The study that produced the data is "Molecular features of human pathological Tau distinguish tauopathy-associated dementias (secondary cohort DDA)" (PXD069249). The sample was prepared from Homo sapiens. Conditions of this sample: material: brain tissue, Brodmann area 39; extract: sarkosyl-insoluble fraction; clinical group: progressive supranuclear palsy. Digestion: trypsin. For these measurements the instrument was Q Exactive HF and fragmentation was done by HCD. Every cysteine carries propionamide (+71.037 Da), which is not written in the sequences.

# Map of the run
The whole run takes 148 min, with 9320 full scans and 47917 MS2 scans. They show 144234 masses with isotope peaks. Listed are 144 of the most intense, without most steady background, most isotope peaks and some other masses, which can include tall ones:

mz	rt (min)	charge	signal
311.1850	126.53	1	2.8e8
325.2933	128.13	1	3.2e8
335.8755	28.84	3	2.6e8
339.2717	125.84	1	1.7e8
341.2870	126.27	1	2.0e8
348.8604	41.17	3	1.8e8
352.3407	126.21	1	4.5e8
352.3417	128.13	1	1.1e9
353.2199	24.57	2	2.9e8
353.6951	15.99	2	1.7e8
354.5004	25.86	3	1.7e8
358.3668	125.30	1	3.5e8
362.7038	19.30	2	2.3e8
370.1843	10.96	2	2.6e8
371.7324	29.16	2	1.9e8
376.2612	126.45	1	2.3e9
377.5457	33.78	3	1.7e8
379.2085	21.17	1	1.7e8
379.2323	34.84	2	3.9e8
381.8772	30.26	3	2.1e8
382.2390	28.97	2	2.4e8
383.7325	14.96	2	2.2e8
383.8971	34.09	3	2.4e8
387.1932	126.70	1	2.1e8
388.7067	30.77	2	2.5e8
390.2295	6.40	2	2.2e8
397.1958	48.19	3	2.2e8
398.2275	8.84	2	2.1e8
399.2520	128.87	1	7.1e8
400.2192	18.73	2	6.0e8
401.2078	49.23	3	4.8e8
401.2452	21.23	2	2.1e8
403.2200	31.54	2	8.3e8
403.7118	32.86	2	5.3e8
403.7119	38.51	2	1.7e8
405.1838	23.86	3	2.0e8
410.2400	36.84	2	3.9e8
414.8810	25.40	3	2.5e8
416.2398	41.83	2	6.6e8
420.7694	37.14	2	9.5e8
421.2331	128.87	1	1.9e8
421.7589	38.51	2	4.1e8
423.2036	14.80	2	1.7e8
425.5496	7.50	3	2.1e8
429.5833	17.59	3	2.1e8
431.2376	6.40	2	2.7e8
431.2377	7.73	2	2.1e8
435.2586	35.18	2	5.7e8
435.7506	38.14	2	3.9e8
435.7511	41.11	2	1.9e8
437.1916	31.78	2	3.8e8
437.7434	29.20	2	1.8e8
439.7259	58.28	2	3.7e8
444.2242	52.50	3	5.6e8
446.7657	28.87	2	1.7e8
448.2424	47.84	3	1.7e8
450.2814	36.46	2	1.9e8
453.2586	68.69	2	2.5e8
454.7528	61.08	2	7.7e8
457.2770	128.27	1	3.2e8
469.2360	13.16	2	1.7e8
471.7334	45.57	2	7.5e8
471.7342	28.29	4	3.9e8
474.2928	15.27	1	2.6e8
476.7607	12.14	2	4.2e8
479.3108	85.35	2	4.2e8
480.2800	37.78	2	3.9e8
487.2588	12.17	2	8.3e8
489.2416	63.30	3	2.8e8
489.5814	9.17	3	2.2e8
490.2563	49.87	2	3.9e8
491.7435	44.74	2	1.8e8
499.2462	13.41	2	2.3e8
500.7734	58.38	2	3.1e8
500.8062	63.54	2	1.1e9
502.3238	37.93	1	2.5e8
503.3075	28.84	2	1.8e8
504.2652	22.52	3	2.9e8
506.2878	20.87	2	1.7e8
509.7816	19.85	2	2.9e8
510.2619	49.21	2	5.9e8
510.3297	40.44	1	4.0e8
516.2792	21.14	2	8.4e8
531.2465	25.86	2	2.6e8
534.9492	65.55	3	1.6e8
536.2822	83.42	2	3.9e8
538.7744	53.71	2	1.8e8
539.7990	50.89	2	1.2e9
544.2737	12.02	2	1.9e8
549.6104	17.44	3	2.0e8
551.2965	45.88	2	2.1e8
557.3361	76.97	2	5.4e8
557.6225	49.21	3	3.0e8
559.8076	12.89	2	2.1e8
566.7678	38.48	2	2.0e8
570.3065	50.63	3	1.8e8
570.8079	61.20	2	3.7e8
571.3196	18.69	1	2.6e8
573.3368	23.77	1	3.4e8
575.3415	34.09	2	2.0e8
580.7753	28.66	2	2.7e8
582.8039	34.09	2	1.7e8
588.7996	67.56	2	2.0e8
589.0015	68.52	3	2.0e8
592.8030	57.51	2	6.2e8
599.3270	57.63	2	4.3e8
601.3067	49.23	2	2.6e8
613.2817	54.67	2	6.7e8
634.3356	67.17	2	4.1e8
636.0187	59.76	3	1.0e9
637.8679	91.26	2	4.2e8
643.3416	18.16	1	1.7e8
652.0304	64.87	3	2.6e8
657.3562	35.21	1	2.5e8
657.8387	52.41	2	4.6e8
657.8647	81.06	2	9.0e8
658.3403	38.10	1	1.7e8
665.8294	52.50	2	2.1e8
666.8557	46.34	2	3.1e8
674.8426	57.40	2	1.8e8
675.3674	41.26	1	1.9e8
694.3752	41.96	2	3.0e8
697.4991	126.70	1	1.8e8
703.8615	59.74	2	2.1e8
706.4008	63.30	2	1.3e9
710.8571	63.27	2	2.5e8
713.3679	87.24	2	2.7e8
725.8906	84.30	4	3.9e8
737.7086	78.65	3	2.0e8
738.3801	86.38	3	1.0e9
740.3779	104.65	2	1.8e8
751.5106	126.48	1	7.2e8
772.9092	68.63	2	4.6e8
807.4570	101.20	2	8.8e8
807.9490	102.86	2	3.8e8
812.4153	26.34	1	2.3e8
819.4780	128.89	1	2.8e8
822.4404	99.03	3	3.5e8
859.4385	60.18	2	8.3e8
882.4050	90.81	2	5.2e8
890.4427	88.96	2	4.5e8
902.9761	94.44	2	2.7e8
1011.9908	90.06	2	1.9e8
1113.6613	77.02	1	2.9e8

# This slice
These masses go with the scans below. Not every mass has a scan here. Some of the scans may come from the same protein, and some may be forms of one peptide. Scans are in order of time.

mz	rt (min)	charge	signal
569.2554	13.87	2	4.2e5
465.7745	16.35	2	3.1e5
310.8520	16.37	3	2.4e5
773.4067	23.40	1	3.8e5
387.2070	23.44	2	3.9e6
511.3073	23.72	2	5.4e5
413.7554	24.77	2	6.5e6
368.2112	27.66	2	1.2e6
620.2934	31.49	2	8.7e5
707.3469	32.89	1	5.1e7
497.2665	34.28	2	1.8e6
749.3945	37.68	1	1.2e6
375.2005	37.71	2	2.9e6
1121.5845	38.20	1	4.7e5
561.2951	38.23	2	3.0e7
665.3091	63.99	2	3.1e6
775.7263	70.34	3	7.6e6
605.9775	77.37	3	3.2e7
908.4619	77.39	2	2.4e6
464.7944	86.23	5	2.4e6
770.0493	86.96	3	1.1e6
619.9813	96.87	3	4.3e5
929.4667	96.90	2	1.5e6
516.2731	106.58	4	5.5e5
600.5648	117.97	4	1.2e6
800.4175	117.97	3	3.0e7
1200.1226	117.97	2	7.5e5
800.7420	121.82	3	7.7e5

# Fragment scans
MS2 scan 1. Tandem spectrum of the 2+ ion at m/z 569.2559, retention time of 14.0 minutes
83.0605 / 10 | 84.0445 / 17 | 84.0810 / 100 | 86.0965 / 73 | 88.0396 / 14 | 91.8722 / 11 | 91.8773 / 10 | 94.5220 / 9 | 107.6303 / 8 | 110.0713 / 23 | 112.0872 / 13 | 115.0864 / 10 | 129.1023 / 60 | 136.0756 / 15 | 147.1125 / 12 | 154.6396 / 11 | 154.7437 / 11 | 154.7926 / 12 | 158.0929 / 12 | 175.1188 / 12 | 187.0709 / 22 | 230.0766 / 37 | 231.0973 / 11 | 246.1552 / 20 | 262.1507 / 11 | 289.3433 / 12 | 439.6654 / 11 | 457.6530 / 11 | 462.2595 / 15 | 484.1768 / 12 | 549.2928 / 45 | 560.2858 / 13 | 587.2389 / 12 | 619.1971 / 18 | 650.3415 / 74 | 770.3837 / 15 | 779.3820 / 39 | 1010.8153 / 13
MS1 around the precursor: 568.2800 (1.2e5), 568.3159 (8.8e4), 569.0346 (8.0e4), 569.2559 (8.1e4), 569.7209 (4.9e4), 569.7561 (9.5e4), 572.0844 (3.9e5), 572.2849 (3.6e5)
Proposed sequence: DNEETSSLSR, 99%
What each peak is: y6 at 650.3415 | L/I immonium at 86.0965 | y5 at 549.2928 | y7 at 779.3820 | b2 at 230.0766 | E-H2O immonium at 84.0445 | y4 at 462.2595 | a1 at 88.0396 | R-NH3 immonium at 112.0872 | y1 at 175.1188 | y1-NH3 at 158.0929 | y2 at 262.1507

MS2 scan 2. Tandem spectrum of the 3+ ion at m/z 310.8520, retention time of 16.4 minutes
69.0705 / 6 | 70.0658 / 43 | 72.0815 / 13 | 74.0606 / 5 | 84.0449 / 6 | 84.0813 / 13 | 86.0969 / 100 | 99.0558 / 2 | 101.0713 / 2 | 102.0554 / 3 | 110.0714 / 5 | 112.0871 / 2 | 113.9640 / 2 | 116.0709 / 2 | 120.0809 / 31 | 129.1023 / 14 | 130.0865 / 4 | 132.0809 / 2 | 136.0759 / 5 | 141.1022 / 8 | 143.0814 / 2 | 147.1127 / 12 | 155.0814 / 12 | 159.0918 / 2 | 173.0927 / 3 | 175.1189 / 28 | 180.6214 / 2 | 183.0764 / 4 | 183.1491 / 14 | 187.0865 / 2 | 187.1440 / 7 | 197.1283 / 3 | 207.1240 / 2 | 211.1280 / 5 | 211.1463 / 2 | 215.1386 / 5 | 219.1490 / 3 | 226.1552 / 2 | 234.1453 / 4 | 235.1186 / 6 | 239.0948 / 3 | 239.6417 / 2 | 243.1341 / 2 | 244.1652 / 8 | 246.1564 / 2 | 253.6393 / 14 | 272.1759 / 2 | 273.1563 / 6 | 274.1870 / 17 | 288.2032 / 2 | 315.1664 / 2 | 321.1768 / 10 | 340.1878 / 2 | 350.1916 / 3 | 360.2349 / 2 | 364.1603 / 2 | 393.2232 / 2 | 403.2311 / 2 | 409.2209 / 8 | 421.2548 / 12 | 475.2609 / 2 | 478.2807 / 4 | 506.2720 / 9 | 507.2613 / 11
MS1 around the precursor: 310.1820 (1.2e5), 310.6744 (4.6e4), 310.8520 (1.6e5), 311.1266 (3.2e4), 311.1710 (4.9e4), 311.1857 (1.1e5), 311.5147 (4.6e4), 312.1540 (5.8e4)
Proposed sequence: IPIEPHPK, 90%
What each peak is: L/I immonium at 86.0969 | P immonium at 70.0658 | y1-H2O at 129.1023 | a2 at 183.1491 | K-NH3 immonium at 84.0813 | y1 at 147.1127 | y2 at 244.1652 | E-H2O immonium at 84.0449 | y7 3+ at 273.1563 | H immonium at 110.0714 | y1 2+ at 74.0606 | y1-NH3 at 130.0865 | y4 at 478.2807 | E immonium at 102.0554 | b2 at 211.1463 | y2-H2O at 226.1552 | PIE internal at 340.1878 | y4 2+ at 239.6417 | EPH internal at 364.1603

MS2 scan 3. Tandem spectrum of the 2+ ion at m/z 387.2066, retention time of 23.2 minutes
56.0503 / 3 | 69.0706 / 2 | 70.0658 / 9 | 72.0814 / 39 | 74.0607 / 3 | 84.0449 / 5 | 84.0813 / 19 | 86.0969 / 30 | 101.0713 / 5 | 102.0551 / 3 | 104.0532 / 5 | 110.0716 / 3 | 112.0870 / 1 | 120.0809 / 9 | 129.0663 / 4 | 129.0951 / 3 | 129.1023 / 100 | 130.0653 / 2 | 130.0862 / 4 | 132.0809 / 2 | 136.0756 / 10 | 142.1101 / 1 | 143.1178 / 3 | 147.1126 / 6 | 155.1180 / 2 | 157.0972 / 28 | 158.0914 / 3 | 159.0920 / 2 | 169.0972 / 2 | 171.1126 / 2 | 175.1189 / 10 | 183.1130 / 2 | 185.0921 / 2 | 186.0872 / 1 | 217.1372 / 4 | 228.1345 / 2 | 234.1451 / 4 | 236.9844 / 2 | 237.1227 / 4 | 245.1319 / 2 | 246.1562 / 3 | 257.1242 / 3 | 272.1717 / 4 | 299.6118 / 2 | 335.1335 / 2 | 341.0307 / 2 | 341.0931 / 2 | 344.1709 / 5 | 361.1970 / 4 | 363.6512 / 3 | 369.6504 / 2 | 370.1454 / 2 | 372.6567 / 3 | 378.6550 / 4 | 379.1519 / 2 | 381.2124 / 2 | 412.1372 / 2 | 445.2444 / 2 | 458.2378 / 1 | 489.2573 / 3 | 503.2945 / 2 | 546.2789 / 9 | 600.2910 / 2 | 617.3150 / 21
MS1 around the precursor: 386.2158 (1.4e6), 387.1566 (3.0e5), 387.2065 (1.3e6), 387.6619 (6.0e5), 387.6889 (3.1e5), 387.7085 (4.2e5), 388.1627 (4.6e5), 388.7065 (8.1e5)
Proposed sequence: GVAGQWR, 95%
What each peak is: a2 at 129.1023 | V immonium at 72.0814 | b2 at 157.0972 | y5 at 617.3150 | y1 at 175.1189 | y4 at 546.2789 | Q immonium at 101.0713 | y2-NH3 at 344.1709 | Q-NH3 immonium at 84.0449 | y2 at 361.1970 | AG internal at 129.0663 | VA-CO internal at 143.1178 | AGQ internal at 257.1242 | y3 at 489.2573 | y1-NH3 at 158.0914 | VA internal at 171.1126 | W immonium at 159.0920 | b3 at 228.1345 | y5-NH3 at 600.2910 | GQ internal at 186.0872 | R-NH3 immonium at 112.0870

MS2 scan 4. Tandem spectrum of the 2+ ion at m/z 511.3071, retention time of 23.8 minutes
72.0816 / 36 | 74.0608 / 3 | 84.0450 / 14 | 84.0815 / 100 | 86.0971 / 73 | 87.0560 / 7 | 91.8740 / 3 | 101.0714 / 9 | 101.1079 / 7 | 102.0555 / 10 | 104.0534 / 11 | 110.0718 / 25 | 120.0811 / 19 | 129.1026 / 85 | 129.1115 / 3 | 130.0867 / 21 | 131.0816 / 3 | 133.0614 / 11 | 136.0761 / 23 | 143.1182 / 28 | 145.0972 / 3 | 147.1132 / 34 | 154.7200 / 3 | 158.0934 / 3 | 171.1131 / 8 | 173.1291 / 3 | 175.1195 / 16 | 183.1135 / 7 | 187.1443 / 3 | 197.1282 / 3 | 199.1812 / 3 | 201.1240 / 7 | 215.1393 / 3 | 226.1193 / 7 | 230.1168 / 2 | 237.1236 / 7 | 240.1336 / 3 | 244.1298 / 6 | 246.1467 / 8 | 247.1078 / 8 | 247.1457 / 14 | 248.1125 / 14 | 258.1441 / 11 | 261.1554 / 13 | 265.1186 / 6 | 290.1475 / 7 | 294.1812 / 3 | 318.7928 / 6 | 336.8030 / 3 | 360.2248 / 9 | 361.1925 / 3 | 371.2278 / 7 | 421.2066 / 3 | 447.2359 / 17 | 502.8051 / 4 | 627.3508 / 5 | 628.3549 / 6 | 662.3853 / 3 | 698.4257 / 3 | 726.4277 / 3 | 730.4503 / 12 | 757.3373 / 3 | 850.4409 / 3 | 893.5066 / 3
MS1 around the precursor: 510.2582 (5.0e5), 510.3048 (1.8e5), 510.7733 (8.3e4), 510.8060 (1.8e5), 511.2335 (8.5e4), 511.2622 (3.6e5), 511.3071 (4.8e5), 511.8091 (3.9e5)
Proposed sequence: KYSGLIVNK, 99%
What each peak is: K-NH3 immonium at 84.0815 | y1-H2O at 129.1026 | L/I immonium at 86.0971 | V immonium at 72.0816 | y1 at 147.1132 | Y immonium at 136.0761 | y1-NH3 at 130.0867 | y2 at 261.1554 | y7 at 730.4503 | SGL internal at 258.1441 | y3 at 360.2248 | N immonium at 87.0560 | SGLI internal at 371.2278 | a1 at 101.1079 | y2-NH3 at 244.1298 | SGL-H2O internal at 240.1336 | b3-H2O at 361.1925 | y8 at 893.5066 | b6 at 662.3853 | YSGL internal at 421.2066

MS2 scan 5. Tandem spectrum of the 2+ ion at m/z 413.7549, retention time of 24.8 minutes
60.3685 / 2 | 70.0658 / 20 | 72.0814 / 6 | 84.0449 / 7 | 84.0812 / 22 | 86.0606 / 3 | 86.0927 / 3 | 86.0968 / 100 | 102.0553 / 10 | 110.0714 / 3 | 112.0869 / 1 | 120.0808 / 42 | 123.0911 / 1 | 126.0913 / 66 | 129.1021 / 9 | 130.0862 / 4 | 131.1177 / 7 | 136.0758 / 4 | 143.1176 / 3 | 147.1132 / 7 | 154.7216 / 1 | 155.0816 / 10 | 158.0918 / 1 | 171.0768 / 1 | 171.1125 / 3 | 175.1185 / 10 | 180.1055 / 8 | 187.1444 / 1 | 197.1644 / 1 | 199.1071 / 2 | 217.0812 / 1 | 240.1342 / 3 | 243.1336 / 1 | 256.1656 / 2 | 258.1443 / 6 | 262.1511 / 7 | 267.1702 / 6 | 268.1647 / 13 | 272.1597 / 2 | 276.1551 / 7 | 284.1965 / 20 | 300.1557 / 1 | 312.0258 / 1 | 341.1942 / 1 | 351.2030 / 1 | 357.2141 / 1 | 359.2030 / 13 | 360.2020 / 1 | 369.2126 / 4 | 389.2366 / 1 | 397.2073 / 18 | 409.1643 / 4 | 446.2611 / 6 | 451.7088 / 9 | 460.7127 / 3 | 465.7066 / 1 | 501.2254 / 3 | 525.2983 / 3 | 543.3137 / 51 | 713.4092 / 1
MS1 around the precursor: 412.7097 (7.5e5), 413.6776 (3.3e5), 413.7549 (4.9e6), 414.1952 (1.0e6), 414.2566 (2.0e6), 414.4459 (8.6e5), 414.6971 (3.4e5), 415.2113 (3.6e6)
Proposed sequence: IGIPGLEK, 99%
What each peak is: L/I immonium at 86.0968 | y5 at 543.3137 | K-NH3 immonium at 84.0812 | P immonium at 70.0658 | b3 at 284.1965 | PGLE internal at 397.2073 | GIP internal at 268.1647 | E immonium at 102.0553 | PG internal at 155.0816 | y1-H2O at 129.1021 | E-H2O immonium at 84.0449 | y1 at 147.1132 | y2 at 276.1551 | y2-H2O at 258.1443 | y4 at 446.2611 | y1-NH3 at 130.0862 | b2 at 171.1125 | a2 at 143.1176 | y5-H2O at 525.2983 | y5 2+ at 272.1597 | y3 at 389.2366 | GLE internal at 300.1557 | y7 2+ at 357.2141 | LE internal at 243.1336

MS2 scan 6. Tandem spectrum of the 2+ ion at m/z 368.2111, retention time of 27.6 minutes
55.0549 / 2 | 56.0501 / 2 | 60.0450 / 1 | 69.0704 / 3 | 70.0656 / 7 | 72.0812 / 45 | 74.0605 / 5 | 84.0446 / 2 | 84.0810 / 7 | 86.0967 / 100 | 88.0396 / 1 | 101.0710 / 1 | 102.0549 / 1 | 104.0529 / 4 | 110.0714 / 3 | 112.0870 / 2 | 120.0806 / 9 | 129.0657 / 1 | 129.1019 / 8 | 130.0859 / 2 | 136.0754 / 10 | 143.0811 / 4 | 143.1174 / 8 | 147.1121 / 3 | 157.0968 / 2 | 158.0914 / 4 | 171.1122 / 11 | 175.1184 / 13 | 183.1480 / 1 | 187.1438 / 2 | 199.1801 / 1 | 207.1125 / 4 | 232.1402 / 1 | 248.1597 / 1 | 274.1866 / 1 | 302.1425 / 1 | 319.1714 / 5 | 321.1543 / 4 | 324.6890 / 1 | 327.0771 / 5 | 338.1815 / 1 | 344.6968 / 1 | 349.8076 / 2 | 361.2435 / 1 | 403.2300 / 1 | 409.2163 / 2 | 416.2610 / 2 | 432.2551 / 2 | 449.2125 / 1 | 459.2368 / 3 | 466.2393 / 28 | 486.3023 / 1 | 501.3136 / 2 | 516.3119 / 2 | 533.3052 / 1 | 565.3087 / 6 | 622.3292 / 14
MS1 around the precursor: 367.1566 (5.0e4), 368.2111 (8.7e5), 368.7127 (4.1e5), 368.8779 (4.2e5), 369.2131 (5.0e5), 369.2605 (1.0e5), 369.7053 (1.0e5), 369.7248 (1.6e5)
Proposed sequence: LGVGAYR, 99%
What each peak is: L/I immonium at 86.0967 | V immonium at 72.0812 | y4 at 466.2393 | y6 at 622.3292 | y1 at 175.1184 | b2 at 171.1122 | Y immonium at 136.0754 | GV-CO internal at 129.1019 | a2 at 143.1174 | y5 at 565.3087 | y2-NH3 at 321.1543 | y1-NH3 at 158.0914 | y3 at 409.2163 | GV internal at 157.0968 | R-NH3 immonium at 112.0870 | GA internal at 129.0657 | y2 at 338.1815 | GA-CO internal at 101.0710 | y4-NH3 at 449.2125

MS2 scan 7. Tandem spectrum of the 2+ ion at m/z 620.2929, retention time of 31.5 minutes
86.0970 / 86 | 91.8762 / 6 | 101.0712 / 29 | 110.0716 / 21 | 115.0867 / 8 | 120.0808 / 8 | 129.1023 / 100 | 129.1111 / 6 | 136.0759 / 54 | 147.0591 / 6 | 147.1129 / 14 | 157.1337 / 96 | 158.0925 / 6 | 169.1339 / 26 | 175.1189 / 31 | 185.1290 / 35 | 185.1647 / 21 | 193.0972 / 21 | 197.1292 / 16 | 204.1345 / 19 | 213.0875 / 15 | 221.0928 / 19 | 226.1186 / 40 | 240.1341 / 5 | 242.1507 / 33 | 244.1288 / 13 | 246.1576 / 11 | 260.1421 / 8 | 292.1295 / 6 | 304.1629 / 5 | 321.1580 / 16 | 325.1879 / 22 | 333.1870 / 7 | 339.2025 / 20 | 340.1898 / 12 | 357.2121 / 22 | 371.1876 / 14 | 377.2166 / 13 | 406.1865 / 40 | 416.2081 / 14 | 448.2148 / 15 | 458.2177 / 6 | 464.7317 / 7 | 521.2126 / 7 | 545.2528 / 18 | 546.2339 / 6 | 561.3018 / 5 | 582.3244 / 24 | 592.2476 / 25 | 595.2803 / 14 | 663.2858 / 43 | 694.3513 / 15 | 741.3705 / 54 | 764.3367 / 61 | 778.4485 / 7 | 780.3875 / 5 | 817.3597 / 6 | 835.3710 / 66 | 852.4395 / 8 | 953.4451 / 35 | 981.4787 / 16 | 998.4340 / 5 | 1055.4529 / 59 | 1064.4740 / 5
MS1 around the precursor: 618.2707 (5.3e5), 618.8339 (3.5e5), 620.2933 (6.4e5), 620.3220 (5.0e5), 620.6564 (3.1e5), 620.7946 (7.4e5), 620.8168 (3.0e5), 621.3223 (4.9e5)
Proposed sequence: AIGYATAADCGR, 99%
What each peak is: a2 at 157.1337 | L/I immonium at 86.0970 | y8 at 835.3710 | y7 at 764.3367 | y10 at 1055.4529 | Y immonium at 136.0759 | y6 at 663.2858 | ATA-H2O internal at 226.1186 | y3 at 406.1865 | b2 at 185.1290 | b3 at 242.1507 | y1 at 175.1189 | y5 at 592.2476 | GY-CO internal at 193.0972 | GY internal at 221.0928 | ATA internal at 244.1288 | y4 at 521.2126 | GYA internal at 292.1295 | y1-NH3 at 158.0925 | y8-H2O at 817.3597 | y9 at 998.4340

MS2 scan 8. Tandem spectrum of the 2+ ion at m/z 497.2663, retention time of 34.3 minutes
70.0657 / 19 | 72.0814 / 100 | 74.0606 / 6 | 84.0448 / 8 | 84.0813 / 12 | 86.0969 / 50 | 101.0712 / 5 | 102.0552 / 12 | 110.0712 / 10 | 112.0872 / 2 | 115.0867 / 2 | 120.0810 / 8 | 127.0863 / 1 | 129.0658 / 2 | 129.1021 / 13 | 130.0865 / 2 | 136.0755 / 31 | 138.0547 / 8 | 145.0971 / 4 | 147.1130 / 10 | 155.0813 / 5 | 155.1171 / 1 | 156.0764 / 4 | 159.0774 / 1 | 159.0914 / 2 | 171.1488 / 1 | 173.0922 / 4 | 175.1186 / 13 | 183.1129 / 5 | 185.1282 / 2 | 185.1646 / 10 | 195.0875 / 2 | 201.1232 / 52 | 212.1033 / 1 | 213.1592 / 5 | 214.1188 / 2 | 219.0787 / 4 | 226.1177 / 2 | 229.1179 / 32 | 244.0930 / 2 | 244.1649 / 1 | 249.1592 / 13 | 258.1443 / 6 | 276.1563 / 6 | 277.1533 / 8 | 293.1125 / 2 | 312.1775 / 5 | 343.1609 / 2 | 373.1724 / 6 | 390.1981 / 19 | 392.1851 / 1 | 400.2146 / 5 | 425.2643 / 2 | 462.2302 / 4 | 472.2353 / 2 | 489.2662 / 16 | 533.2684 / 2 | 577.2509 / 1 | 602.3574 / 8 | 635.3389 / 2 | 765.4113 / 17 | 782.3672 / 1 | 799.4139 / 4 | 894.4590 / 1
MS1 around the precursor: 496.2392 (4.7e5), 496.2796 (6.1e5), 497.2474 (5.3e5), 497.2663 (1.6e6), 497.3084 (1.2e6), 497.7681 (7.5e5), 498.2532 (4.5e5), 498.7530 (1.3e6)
Proposed sequence: VEYLVNEK, 99%
What each peak is: V immonium at 72.0814 | a2 at 201.1232 | L/I immonium at 86.0969 | b2 at 229.1179 | Y immonium at 136.0755 | y3 at 390.1981 | y6 at 765.4113 | y4 at 489.2662 | y1-H2O at 129.1021 | YL-CO internal at 249.1592 | K-NH3 immonium at 84.0813 | E immonium at 102.0552 | y1 at 147.1130 | LV-CO internal at 185.1646 | y5 at 602.3574 | E-H2O immonium at 84.0448 | YL internal at 277.1533 | y2 at 276.1563 | y3-NH3 at 373.1724 | y2-H2O at 258.1443 | LV internal at 213.1592 | y1-NH3 at 130.0865 | VN internal at 214.1188 | NE internal at 244.0930 | EY internal at 293.1125 | VNE internal at 343.1609 | y4-NH3 at 472.2353 | y7 at 894.4590 | b3 at 392.1851

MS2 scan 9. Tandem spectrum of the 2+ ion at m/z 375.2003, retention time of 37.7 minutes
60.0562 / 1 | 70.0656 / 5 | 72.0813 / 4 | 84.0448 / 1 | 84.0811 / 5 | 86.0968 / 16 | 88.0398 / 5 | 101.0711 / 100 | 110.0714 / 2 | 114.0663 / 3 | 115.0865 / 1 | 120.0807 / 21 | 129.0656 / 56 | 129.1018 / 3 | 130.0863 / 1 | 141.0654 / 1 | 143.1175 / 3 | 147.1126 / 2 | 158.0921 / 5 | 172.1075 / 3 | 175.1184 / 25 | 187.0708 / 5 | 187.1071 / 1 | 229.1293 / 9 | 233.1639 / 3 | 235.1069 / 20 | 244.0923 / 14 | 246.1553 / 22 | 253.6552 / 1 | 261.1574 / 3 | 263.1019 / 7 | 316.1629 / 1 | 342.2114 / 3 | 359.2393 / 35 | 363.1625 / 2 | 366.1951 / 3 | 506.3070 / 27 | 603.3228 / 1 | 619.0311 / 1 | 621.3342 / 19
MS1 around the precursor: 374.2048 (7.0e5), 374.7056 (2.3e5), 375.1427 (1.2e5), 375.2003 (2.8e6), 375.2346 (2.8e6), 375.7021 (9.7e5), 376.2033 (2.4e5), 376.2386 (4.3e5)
Proposed sequence: GADFLAR, 98%
What each peak is: a2 at 101.0711 | b2 at 129.0656 | y3 at 359.2393 | y4 at 506.3070 | y1 at 175.1184 | y2 at 246.1553 | F immonium at 120.0807 | DF-CO internal at 235.1069 | y5 at 621.3342 | L/I immonium at 86.0968 | b3 at 244.0923 | y2-NH3 at 229.1293 | DF internal at 263.1019 | y1-NH3 at 158.0921 | D immonium at 88.0398 | AD internal at 187.0708 | FL-CO internal at 233.1639 | y3-NH3 at 342.2114 | FL internal at 261.1574 | parent-H2O 2+ at 366.1951 | y5-H2O at 603.3228 | y4 2+ at 253.6552

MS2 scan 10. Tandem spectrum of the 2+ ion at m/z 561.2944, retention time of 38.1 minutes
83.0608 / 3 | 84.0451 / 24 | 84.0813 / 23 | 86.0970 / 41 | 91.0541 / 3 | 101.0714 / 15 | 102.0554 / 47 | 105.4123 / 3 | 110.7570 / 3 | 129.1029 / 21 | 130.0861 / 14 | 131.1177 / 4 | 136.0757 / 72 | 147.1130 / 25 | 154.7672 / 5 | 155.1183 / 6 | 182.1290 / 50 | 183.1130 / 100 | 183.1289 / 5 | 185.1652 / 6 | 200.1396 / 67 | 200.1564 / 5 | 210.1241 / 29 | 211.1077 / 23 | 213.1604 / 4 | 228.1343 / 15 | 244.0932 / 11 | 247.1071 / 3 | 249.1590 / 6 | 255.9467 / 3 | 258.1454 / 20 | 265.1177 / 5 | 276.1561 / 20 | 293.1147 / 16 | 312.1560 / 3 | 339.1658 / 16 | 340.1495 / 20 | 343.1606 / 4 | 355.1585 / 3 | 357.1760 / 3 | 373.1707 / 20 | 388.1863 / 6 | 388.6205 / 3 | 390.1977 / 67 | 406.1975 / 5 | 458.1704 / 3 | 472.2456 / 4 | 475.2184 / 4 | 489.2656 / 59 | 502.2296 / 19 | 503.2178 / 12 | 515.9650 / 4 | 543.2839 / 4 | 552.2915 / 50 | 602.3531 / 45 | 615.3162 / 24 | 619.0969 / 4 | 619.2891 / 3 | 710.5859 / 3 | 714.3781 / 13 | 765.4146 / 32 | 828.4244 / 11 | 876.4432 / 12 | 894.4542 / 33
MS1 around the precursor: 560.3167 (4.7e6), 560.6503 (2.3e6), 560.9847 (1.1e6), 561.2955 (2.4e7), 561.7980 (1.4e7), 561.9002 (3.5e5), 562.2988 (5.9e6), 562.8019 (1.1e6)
Relative to scan 8, this peptide measures about 128.06 Da heavier. Recurring here: scan 8's y1, y2, y3, y4, y5, y6 and y7. Moved by the same mass: that scan's b2 to 357.1760 (b3 here).
Proposed sequence: QVEYLVNEK, 99%
What each peak is: Y immonium at 136.0757 | a2 at 200.1396 | y3 at 390.1977 | y4 at 489.2656 | parent-H2O 2+ at 552.2915 | E immonium at 102.0554 | y5 at 602.3531 | L/I immonium at 86.0970 | y7 at 894.4542 | y6 at 765.4146 | b2-H2O at 210.1241 | y1 at 147.1130 | E-H2O immonium at 84.0451 | b5-H2O at 615.3162 | K-NH3 immonium at 84.0813 | b2-NH3 at 211.1077 | y1-H2O at 129.1029 | b3-NH3 at 340.1495 | y2-H2O at 258.1454 | y2 at 276.1561 | y3-NH3 at 373.1707 | b4-H2O at 502.2296 | EY internal at 293.1147 | b3-H2O at 339.1658 | b2 at 228.1343 | a1 at 101.0714 | y1-NH3 at 130.0861 | b6-H2O at 714.3781 | b4-NH3 at 503.2178 | y7-H2O at 876.4432 | b7-H2O at 828.4244 | NE internal at 244.0932 | LV-CO internal at 185.1652 | EYL-H2O internal at 388.1863 | EY-CO internal at 265.1177 | EYL internal at 406.1975 | VNE internal at 343.1606 | y4-NH3 at 472.2456 | LV internal at 213.1604 | b3 at 357.1760

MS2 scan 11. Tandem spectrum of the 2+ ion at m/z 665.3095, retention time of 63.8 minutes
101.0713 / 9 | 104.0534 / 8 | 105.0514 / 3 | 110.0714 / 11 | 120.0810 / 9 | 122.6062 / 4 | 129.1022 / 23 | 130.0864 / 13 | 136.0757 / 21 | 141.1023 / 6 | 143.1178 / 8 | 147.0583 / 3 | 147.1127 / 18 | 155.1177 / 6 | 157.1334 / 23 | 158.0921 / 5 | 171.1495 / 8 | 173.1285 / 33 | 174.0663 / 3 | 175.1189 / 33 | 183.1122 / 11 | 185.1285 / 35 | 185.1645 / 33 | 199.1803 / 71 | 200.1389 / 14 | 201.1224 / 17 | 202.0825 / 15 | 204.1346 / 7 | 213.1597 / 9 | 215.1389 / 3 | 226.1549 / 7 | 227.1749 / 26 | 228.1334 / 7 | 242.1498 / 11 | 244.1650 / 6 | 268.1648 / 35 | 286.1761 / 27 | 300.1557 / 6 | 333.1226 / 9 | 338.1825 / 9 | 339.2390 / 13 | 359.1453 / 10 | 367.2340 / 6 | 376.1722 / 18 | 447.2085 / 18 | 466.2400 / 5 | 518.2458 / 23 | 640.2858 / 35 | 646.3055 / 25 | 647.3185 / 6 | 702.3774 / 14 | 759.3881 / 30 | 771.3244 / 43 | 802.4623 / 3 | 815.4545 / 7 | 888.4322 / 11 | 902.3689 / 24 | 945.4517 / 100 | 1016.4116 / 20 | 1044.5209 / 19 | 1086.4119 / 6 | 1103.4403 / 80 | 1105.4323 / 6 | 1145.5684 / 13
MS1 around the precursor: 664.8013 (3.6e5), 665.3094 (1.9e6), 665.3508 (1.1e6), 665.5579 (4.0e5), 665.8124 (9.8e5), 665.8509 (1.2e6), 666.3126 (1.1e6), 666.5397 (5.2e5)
Proposed sequence: LLSNMMCQYR, 99%
What each peak is: y8 at 1103.4403 | a2 at 199.1803 | y5 at 771.3244 | y4 at 640.2858 | y1 at 175.1189 | b2 at 227.1749 | y6 at 902.3689 | Y immonium at 136.0757 | y7 at 1016.4116 | Q immonium at 101.0713 | SNM internal at 333.1226 | y2 at 338.1825 | M immonium at 104.0534 | y8-NH3 at 1086.4119 | y3 at 466.2400 | y1-NH3 at 158.0921

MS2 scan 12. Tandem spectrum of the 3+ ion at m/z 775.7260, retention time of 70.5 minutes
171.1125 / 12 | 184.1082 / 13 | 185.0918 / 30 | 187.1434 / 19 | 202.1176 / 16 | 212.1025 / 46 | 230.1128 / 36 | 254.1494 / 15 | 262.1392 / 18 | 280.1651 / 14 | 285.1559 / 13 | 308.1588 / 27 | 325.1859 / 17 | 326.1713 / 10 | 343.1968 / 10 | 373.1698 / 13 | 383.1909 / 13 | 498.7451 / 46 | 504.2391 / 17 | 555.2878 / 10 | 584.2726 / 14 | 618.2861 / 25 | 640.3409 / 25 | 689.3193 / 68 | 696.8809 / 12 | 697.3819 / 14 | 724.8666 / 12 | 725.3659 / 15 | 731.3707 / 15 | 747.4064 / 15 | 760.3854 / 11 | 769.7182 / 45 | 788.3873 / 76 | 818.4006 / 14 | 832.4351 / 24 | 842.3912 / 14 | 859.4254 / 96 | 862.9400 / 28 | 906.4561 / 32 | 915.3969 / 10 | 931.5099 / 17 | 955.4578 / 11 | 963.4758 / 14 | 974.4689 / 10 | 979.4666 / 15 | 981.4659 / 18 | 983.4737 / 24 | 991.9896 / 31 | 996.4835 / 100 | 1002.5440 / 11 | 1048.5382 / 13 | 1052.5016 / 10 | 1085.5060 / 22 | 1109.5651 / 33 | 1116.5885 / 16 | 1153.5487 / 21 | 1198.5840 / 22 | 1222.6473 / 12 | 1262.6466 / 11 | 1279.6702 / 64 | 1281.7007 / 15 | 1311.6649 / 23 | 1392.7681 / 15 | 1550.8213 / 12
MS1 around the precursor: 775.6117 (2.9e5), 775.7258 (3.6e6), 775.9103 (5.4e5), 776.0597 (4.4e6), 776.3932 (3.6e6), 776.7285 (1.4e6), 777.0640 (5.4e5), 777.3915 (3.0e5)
Proposed sequence: QTIGNSCGTIGLIHAVANNQDK, 99%
What each peak is: y9 at 996.4835 | y8 at 859.4254 | y7 at 788.3873 | y6 at 689.3193 | y12 at 1279.6702 | b2-H2O at 212.1025 | y9 2+ at 498.7451 | parent-H2O 3+ at 769.7182 | b2 at 230.1128 | y10 at 1109.5651 | y17 2+ at 906.4561 | y19 2+ at 991.9896 | y16 2+ at 862.9400 | y12 2+ at 640.3409 | y5 at 618.2861 | y19-NH3 2+ at 983.4737 | b13-H2O at 1311.6649 | b11-H2O at 1085.5060 | b12-H2O at 1198.5840 | y2 at 262.1392 | b3-H2O at 325.1859 | y4 at 504.2391 | a2 at 202.1176 | y13 at 1392.7681 | b14-NH3 2+ at 725.3659 | y14 2+ at 747.4064 | y18 2+ at 963.4758 | y13 2+ 13C at 697.3819 | y8-NH3 at 842.3912 | y3-NH3 at 373.1698 | y20 2+ at 1048.5382 | IGN internal at 285.1559 | b4-NH3 at 383.1909 | IG internal at 171.1125 | y11 at 1222.6473 | b14-H2O 2+ at 724.8666 | y13 2+ at 696.8809 | y15 at 1550.8213 | b15-H2O 2+ at 760.3854 | y12-NH3 at 1262.6466 | b3 at 343.1968 | b3-NH3 at 326.1713 | b9-H2O at 915.3969 | y10 2+ at 555.2878

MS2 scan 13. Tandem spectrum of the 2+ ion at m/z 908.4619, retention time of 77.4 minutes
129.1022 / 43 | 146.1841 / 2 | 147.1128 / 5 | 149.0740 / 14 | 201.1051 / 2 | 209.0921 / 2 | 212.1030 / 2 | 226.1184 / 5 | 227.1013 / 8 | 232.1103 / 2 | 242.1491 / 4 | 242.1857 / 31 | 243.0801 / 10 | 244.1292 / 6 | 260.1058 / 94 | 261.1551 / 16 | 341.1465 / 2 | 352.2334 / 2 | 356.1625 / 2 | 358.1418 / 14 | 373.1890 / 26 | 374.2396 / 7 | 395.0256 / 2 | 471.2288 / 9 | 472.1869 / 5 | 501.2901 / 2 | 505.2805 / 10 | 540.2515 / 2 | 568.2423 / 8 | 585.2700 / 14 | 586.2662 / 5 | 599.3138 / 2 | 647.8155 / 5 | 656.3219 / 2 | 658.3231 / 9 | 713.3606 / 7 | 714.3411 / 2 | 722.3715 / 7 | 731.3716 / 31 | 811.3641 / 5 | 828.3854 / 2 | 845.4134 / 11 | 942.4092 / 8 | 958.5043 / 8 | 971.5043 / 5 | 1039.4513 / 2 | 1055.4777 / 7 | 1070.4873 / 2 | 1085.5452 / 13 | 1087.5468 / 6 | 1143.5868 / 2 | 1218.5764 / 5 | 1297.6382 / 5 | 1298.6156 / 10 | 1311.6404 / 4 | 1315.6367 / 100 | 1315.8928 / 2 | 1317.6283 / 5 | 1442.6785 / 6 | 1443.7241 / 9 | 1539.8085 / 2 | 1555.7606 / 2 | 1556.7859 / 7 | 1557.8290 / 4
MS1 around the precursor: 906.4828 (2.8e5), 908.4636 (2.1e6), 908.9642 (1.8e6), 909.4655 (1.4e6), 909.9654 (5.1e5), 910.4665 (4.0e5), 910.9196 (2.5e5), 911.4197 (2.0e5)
Proposed sequence: MQLKPMEINPEMLNK, 99%
What each peak is: y11 at 1315.6367 | b2 at 260.1058 | y1-H2O at 129.1022 | y6 at 731.3716 | LK internal at 242.1857 | b3 at 373.1890 | y2 at 261.1551 | PME internal at 358.1418 | PMEIN internal at 585.2700 | b9 at 1085.5452 | y7 at 845.4134 | b2-NH3 at 243.0801 | y11-NH3 at 1298.6156 | y4 at 505.2805 | y12 at 1443.7241 | PMEI internal at 471.2288 | y11 2+ at 658.3231 | y8 at 958.5043 | PE internal at 227.1013 | y12 2+ at 722.3715 | y3 at 374.2396 | y6-H2O at 713.3606 | y2-NH3 at 244.1292 | y9 at 1087.5468 | b12 at 1442.6785 | NPEM internal at 472.1869 | y10 at 1218.5764 | b8 at 971.5043 | b11-NH3 2+ at 647.8155 | y1 at 147.1128 | y11-H2O at 1297.6382 | b11 at 1311.6404 | QL internal at 242.1491 | y7-NH3 at 828.3854 | a2 at 232.1103 | y6-NH3 at 714.3411 | b3-NH3 at 356.1625 | b11 2+ at 656.3219 | y13-NH3 at 1539.8085 | b13 at 1555.7606 | NPE internal at 341.1465 | b4 at 501.2901 | NP internal at 212.1030 | PE-H2O internal at 209.0921

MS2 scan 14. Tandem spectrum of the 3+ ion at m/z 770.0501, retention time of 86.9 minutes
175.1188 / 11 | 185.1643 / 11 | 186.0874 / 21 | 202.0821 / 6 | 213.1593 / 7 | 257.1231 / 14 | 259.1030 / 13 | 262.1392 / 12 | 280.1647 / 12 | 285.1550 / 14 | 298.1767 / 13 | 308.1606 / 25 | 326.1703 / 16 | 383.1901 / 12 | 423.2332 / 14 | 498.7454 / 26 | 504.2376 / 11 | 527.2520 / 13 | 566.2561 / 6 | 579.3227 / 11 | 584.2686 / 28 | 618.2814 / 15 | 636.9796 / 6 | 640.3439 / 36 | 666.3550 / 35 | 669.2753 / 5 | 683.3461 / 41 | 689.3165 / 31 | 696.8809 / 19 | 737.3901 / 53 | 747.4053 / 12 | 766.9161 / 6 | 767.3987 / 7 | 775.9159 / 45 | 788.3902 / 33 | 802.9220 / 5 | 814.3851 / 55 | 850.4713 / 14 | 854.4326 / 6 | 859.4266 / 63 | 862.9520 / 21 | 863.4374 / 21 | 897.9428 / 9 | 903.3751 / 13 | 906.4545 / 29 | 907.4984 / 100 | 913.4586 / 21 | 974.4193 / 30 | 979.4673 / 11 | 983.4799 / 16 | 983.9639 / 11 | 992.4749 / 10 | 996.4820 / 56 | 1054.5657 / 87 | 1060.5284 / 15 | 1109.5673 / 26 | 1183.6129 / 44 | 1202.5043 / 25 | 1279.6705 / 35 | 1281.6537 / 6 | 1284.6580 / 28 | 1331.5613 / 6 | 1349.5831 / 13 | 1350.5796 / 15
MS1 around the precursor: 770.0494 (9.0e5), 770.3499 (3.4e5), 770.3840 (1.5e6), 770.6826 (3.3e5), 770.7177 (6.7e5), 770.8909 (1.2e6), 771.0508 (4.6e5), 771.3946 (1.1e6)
Relative to scan 12, this peptide measures about 17.03 Da lighter. Recurring here: scan 12's y9, y9 2+, y10, y12, y12 2+, y13 2+, y14 2+ and y17 2+. Shifted by that mass: scan 12's b3 to 326.1703.
Proposed sequence: [-17.0265]-QTIGNSCGTIGLIHAVANNQDK, 99%
What each peak is: y8 at 859.4266 | y9 at 996.4820 | y15 2+ at 775.9159 | y12 2+ at 640.3439 | y12 at 1279.6705 | y7 at 788.3902 | y6 at 689.3165 | y17 2+ at 906.4545 | b6 at 584.2686 | y10 at 1109.5673 | y9 2+ at 498.7454 | b3-H2O at 308.1606 | y13 2+ at 696.8809 | y19-NH3 2+ at 983.4799 | b3 at 326.1703 | y5 at 618.2814 | IGN internal at 285.1550 | a3 at 298.1767 | GNS internal at 259.1030 | b4 at 383.1901 | y2 at 262.1392 | y14 2+ at 747.4053 | y4 at 504.2376 | y17-NH3 2+ at 897.9428 | y15-NH3 2+ at 767.3987 | y16-NH3 2+ at 854.4326 | y15-H2O 2+ at 766.9161 | NS internal at 202.0821 | b6-H2O at 566.2561
Looks chimeric with: ANATEFGLASGVFTR, charge 2, m/z 770.89; its peaks: y1 at 175.1188 | b2 at 186.0874 | b3 at 257.1231 | y3 at 423.2332 | y5 at 579.3227 | y6 at 666.3550 | y7 at 737.3901 | y8 at 850.4713 | y9 at 907.4984 | y10 at 1054.5657 | y11 at 1183.6129 | y12 at 1284.6580

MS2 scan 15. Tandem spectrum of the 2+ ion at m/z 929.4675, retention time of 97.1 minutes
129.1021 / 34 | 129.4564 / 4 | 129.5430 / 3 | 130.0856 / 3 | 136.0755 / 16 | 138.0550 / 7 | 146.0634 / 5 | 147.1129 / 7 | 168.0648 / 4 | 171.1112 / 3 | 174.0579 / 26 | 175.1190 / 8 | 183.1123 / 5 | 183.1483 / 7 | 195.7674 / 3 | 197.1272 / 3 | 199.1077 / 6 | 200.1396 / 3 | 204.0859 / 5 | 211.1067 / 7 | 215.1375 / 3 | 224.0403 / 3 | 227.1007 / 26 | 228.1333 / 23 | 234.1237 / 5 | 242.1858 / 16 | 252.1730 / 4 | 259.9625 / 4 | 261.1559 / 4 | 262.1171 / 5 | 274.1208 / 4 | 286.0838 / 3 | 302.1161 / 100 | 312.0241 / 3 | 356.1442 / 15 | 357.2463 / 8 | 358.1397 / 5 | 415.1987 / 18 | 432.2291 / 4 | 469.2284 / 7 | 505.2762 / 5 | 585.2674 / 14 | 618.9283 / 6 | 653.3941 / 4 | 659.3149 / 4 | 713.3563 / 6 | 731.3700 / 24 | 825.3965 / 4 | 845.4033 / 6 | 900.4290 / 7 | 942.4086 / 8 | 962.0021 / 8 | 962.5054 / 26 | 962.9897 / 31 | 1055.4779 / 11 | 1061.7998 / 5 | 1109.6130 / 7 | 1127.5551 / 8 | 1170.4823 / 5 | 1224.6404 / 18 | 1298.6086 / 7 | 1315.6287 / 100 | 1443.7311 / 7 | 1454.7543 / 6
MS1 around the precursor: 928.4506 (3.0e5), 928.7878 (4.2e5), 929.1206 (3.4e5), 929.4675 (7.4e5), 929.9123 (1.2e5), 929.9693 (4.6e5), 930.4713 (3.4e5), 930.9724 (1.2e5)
Against scan 13, the neutral mass is about 42.01 Da heavier. Recurring here: that scan's y1, y2, y4, y6, y7, y11 and y12. Shifted by that mass: that scan's b2 to 302.1161, b3 to 415.1987, b9 to 1127.5551.
Proposed sequence: [+42.0106]-MQLKPMEINPEMLNK, 99%
What each peak is: y11 at 1315.6287 | b2 at 302.1161 | y1-H2O at 129.1021 | PE internal at 227.1007 | b1 at 174.0579 | y6 at 731.3700 | IN internal at 228.1333 | b3 at 415.1987 | LK internal at 242.1858 | PMEIN internal at 585.2674 | b9 at 1127.5551 | y12 at 1443.7311 | y11-NH3 at 1298.6086 | b7 at 900.4290 | y1 at 147.1129 | y7 at 845.4033 | PE-CO internal at 199.1077 | y6-H2O at 713.3563 | a1 at 146.0634 | y4 at 505.2762 | PME internal at 358.1397 | y2 at 261.1559 | a2 at 274.1208 | IN-CO internal at 200.1396 | y1-NH3 at 130.0856

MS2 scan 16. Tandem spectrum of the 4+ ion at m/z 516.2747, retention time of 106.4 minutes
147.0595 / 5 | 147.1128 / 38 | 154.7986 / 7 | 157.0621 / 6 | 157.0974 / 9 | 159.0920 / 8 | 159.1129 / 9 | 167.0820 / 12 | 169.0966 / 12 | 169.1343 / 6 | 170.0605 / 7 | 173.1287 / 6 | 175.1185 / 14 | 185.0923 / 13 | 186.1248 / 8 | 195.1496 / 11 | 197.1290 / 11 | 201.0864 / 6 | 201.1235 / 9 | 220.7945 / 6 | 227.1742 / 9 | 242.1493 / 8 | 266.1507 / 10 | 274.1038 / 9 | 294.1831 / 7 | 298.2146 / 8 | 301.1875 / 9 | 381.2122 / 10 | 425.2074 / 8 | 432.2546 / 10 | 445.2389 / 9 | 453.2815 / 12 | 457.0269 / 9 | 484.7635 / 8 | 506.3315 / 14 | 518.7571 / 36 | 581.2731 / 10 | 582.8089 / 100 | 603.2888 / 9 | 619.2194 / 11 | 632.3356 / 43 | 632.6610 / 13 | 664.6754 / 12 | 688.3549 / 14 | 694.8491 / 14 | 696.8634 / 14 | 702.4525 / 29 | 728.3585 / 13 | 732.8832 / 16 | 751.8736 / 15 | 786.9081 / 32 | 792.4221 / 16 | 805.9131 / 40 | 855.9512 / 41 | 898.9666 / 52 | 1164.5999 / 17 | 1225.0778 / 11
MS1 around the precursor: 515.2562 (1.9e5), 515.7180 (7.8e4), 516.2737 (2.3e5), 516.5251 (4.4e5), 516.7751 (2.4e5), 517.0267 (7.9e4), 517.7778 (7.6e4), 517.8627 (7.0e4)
Proposed sequence: none found

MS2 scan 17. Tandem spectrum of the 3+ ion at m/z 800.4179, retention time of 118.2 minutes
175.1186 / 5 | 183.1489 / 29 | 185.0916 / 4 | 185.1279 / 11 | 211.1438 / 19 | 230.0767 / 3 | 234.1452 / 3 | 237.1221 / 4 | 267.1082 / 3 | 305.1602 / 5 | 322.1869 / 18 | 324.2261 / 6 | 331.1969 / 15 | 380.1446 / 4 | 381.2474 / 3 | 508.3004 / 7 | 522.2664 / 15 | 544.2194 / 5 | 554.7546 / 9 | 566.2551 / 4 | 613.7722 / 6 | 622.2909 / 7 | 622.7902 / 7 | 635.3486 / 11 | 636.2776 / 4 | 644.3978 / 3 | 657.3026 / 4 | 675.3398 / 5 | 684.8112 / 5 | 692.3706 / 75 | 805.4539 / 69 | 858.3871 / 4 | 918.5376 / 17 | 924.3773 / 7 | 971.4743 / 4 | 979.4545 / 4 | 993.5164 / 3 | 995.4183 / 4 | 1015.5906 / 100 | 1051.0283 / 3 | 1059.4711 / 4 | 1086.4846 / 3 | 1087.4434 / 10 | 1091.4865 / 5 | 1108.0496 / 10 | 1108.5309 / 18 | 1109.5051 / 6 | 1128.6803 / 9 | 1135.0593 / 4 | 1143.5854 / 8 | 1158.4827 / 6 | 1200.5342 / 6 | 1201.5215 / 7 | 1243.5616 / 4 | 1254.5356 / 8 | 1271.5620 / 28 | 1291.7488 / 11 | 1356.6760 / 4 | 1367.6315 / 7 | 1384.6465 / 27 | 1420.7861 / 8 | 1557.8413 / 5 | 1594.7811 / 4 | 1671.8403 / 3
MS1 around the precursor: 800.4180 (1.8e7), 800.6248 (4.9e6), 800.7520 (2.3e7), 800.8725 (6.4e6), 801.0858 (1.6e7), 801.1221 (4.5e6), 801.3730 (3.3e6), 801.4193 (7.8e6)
Proposed sequence: IANDNSLNHEYLPILGLAEFR, 99%
What each peak is: y9 at 1015.5906 | y6 at 692.3706 | y7 at 805.4539 | LP-CO internal at 183.1489 | b11 at 1271.5620 | b12 at 1384.6465 | LP internal at 211.1438 | y2 at 322.1869 | y8 at 918.5376 | y4 at 522.2664 | y11 at 1291.7488 | b2 at 185.1279 | y5 at 635.3486 | y19 2+ at 1108.0496 | y10 at 1128.6803 | b10 2+ at 554.7546 | y20 2+ at 1143.5854 | y12 at 1420.7861 | b11-NH3 at 1254.5356 | y9 2+ at 508.3004 | b12-NH3 at 1367.6315 | LPI internal at 324.2261 | y1 at 175.1186 | y2-NH3 at 305.1602 | y13 at 1557.8413 | y6-NH3 at 675.3398 | a11 at 1243.5616 | b9 at 979.4545 | b11 2+ at 636.2776 | y20-NH3 2+ at 1135.0593 | b14 at 1594.7811 | PILG internal at 381.2474 | y18 2+ at 1051.0283 | y17 2+ at 993.5164 | ND internal at 230.0767 | HE internal at 267.1082

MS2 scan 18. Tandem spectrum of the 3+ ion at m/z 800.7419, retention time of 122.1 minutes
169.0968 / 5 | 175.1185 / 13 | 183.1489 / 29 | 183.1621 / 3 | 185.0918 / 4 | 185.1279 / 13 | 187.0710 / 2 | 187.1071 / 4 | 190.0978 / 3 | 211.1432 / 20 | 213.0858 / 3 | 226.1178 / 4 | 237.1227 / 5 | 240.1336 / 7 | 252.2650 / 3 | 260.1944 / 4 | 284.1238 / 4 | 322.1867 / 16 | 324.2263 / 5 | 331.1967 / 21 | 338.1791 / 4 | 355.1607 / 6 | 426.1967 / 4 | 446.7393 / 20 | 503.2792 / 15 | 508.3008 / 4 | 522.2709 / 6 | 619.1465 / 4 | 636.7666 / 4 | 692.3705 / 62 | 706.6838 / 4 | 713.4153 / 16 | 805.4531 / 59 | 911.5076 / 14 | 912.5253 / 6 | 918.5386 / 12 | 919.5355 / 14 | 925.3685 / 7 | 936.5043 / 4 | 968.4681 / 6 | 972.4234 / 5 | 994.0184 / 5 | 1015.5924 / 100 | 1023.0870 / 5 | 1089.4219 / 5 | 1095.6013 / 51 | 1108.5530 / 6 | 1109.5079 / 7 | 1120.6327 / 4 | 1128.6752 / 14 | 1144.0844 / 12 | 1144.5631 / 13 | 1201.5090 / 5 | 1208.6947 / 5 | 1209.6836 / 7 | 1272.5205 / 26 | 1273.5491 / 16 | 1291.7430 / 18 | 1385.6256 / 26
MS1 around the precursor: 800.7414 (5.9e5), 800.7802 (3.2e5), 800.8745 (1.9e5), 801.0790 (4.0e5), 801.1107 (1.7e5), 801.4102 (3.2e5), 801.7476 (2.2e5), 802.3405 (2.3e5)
Relative to scan 17, this peptide measures about 0.97 Da heavier. The peaks in common include scan 17's y4, y6, y7, y8, y9, y9 2+, y10 and y11. Moved by the same mass, divided by the ion's charge: scan 17's b12 to 1385.6256, y17 2+ to 994.0184, y19 2+ to 1108.5530, y20 2+ to 1144.0844.
Proposed sequence: IANDN[+0.9840]SLNHEYLPILGLAEFR, 85%; IAN[+0.9840]DNSLNHEYLPILGLAEFR, 5%; IANDNSLN[+0.9840]HEYLPILGLAEFR, 5%
What each peak is (first sequence): y9 at 1015.5924 | y6 at 692.3705 | y7 at 805.4531 | LP-CO internal at 183.1489 | b12 at 1385.6256 | LP internal at 211.1432 | y11 at 1291.7430 | y2 at 322.1867 | y10 at 1128.6752 | y8 13C at 919.5355 | b2 at 185.1279 | y1 at 175.1185 | y8 at 918.5386 | y20 2+ at 1144.0844 | y4 at 522.2709 | y19 2+ at 1108.5530 | y17 2+ at 994.0184 | LPI internal at 324.2263 | y16 2+ at 936.5043 | y9 2+ at 508.3008 | y3 2+ at 226.1178 | y6-NH3 2+ at 338.1791

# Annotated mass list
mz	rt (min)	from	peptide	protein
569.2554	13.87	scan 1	DNEETSSLSR	AMER2
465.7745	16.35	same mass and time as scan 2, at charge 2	IPIEPHPK	AMER2
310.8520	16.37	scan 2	IPIEPHPK	AMER2
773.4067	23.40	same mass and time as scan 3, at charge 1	GVAGQWR	UCHL1
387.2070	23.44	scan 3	GVAGQWR	UCHL1
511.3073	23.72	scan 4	KYSGLIVNK	DPP9
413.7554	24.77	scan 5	IGIPGLEK	OR51E2
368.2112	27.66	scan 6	LGVGAYR	GOT1 (or a close relative)
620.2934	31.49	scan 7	AIGYATAADCGR	FCGBP
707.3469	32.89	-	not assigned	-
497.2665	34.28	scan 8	VEYLVNEK	GOT1
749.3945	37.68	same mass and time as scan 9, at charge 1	GADFLAR	GOT1
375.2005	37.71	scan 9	GADFLAR	GOT1
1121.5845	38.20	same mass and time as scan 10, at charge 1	QVEYLVNEK	GOT1
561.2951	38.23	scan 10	QVEYLVNEK	GOT1
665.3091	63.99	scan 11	LLSNMMCQYR	PSMB8
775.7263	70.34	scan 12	QTIGNSCGTIGLIHAVANNQDK	UCHL1
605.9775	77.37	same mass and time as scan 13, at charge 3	MQLKPMEINPEMLNK	UCHL1
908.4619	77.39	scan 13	MQLKPMEINPEMLNK	UCHL1
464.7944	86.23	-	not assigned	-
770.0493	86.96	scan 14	[-17.0265]-QTIGNSCGTIGLIHAVANNQDK	UCHL1
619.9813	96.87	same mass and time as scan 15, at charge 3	[+42.0106]-MQLKPMEINPEMLNK	UCHL1
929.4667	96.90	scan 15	[+42.0106]-MQLKPMEINPEMLNK	UCHL1
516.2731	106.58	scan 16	not assigned	-
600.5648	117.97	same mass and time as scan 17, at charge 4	IANDNSLNHEYLPILGLAEFR	GOT1
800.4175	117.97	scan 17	IANDNSLNHEYLPILGLAEFR	GOT1
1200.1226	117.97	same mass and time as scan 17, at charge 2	IANDNSLNHEYLPILGLAEFR	GOT1
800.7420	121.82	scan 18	IANDN[+0.9840]SLNHEYLPILGLAEFR (site uncertain)	GOT1

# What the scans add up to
- Scans 1 and 2: 2 peptides of APC membrane recruitment protein 2 (AMER2, Q8N7J2). These scans cover residues 496-503 and 574-583 of its 671 residues.
- Scans 3, 12, 13, 14 and 15: 3 peptides of Ubiquitin carboxyl-terminal hydrolase isozyme L1 (UCHL1, P09936). These scans cover residues 1-15, 21-27 and 84-105 of its 223 residues.
- Scans 6, 8, 9, 10, 17 and 18: 5 peptides of Aspartate aminotransferase, cytoplasmic (GOT1, P17174). These scans cover residues 36-42, 61-81, 116-122 and 370-378 of its 413 residues. 1 of the peptides could also come from a close relative.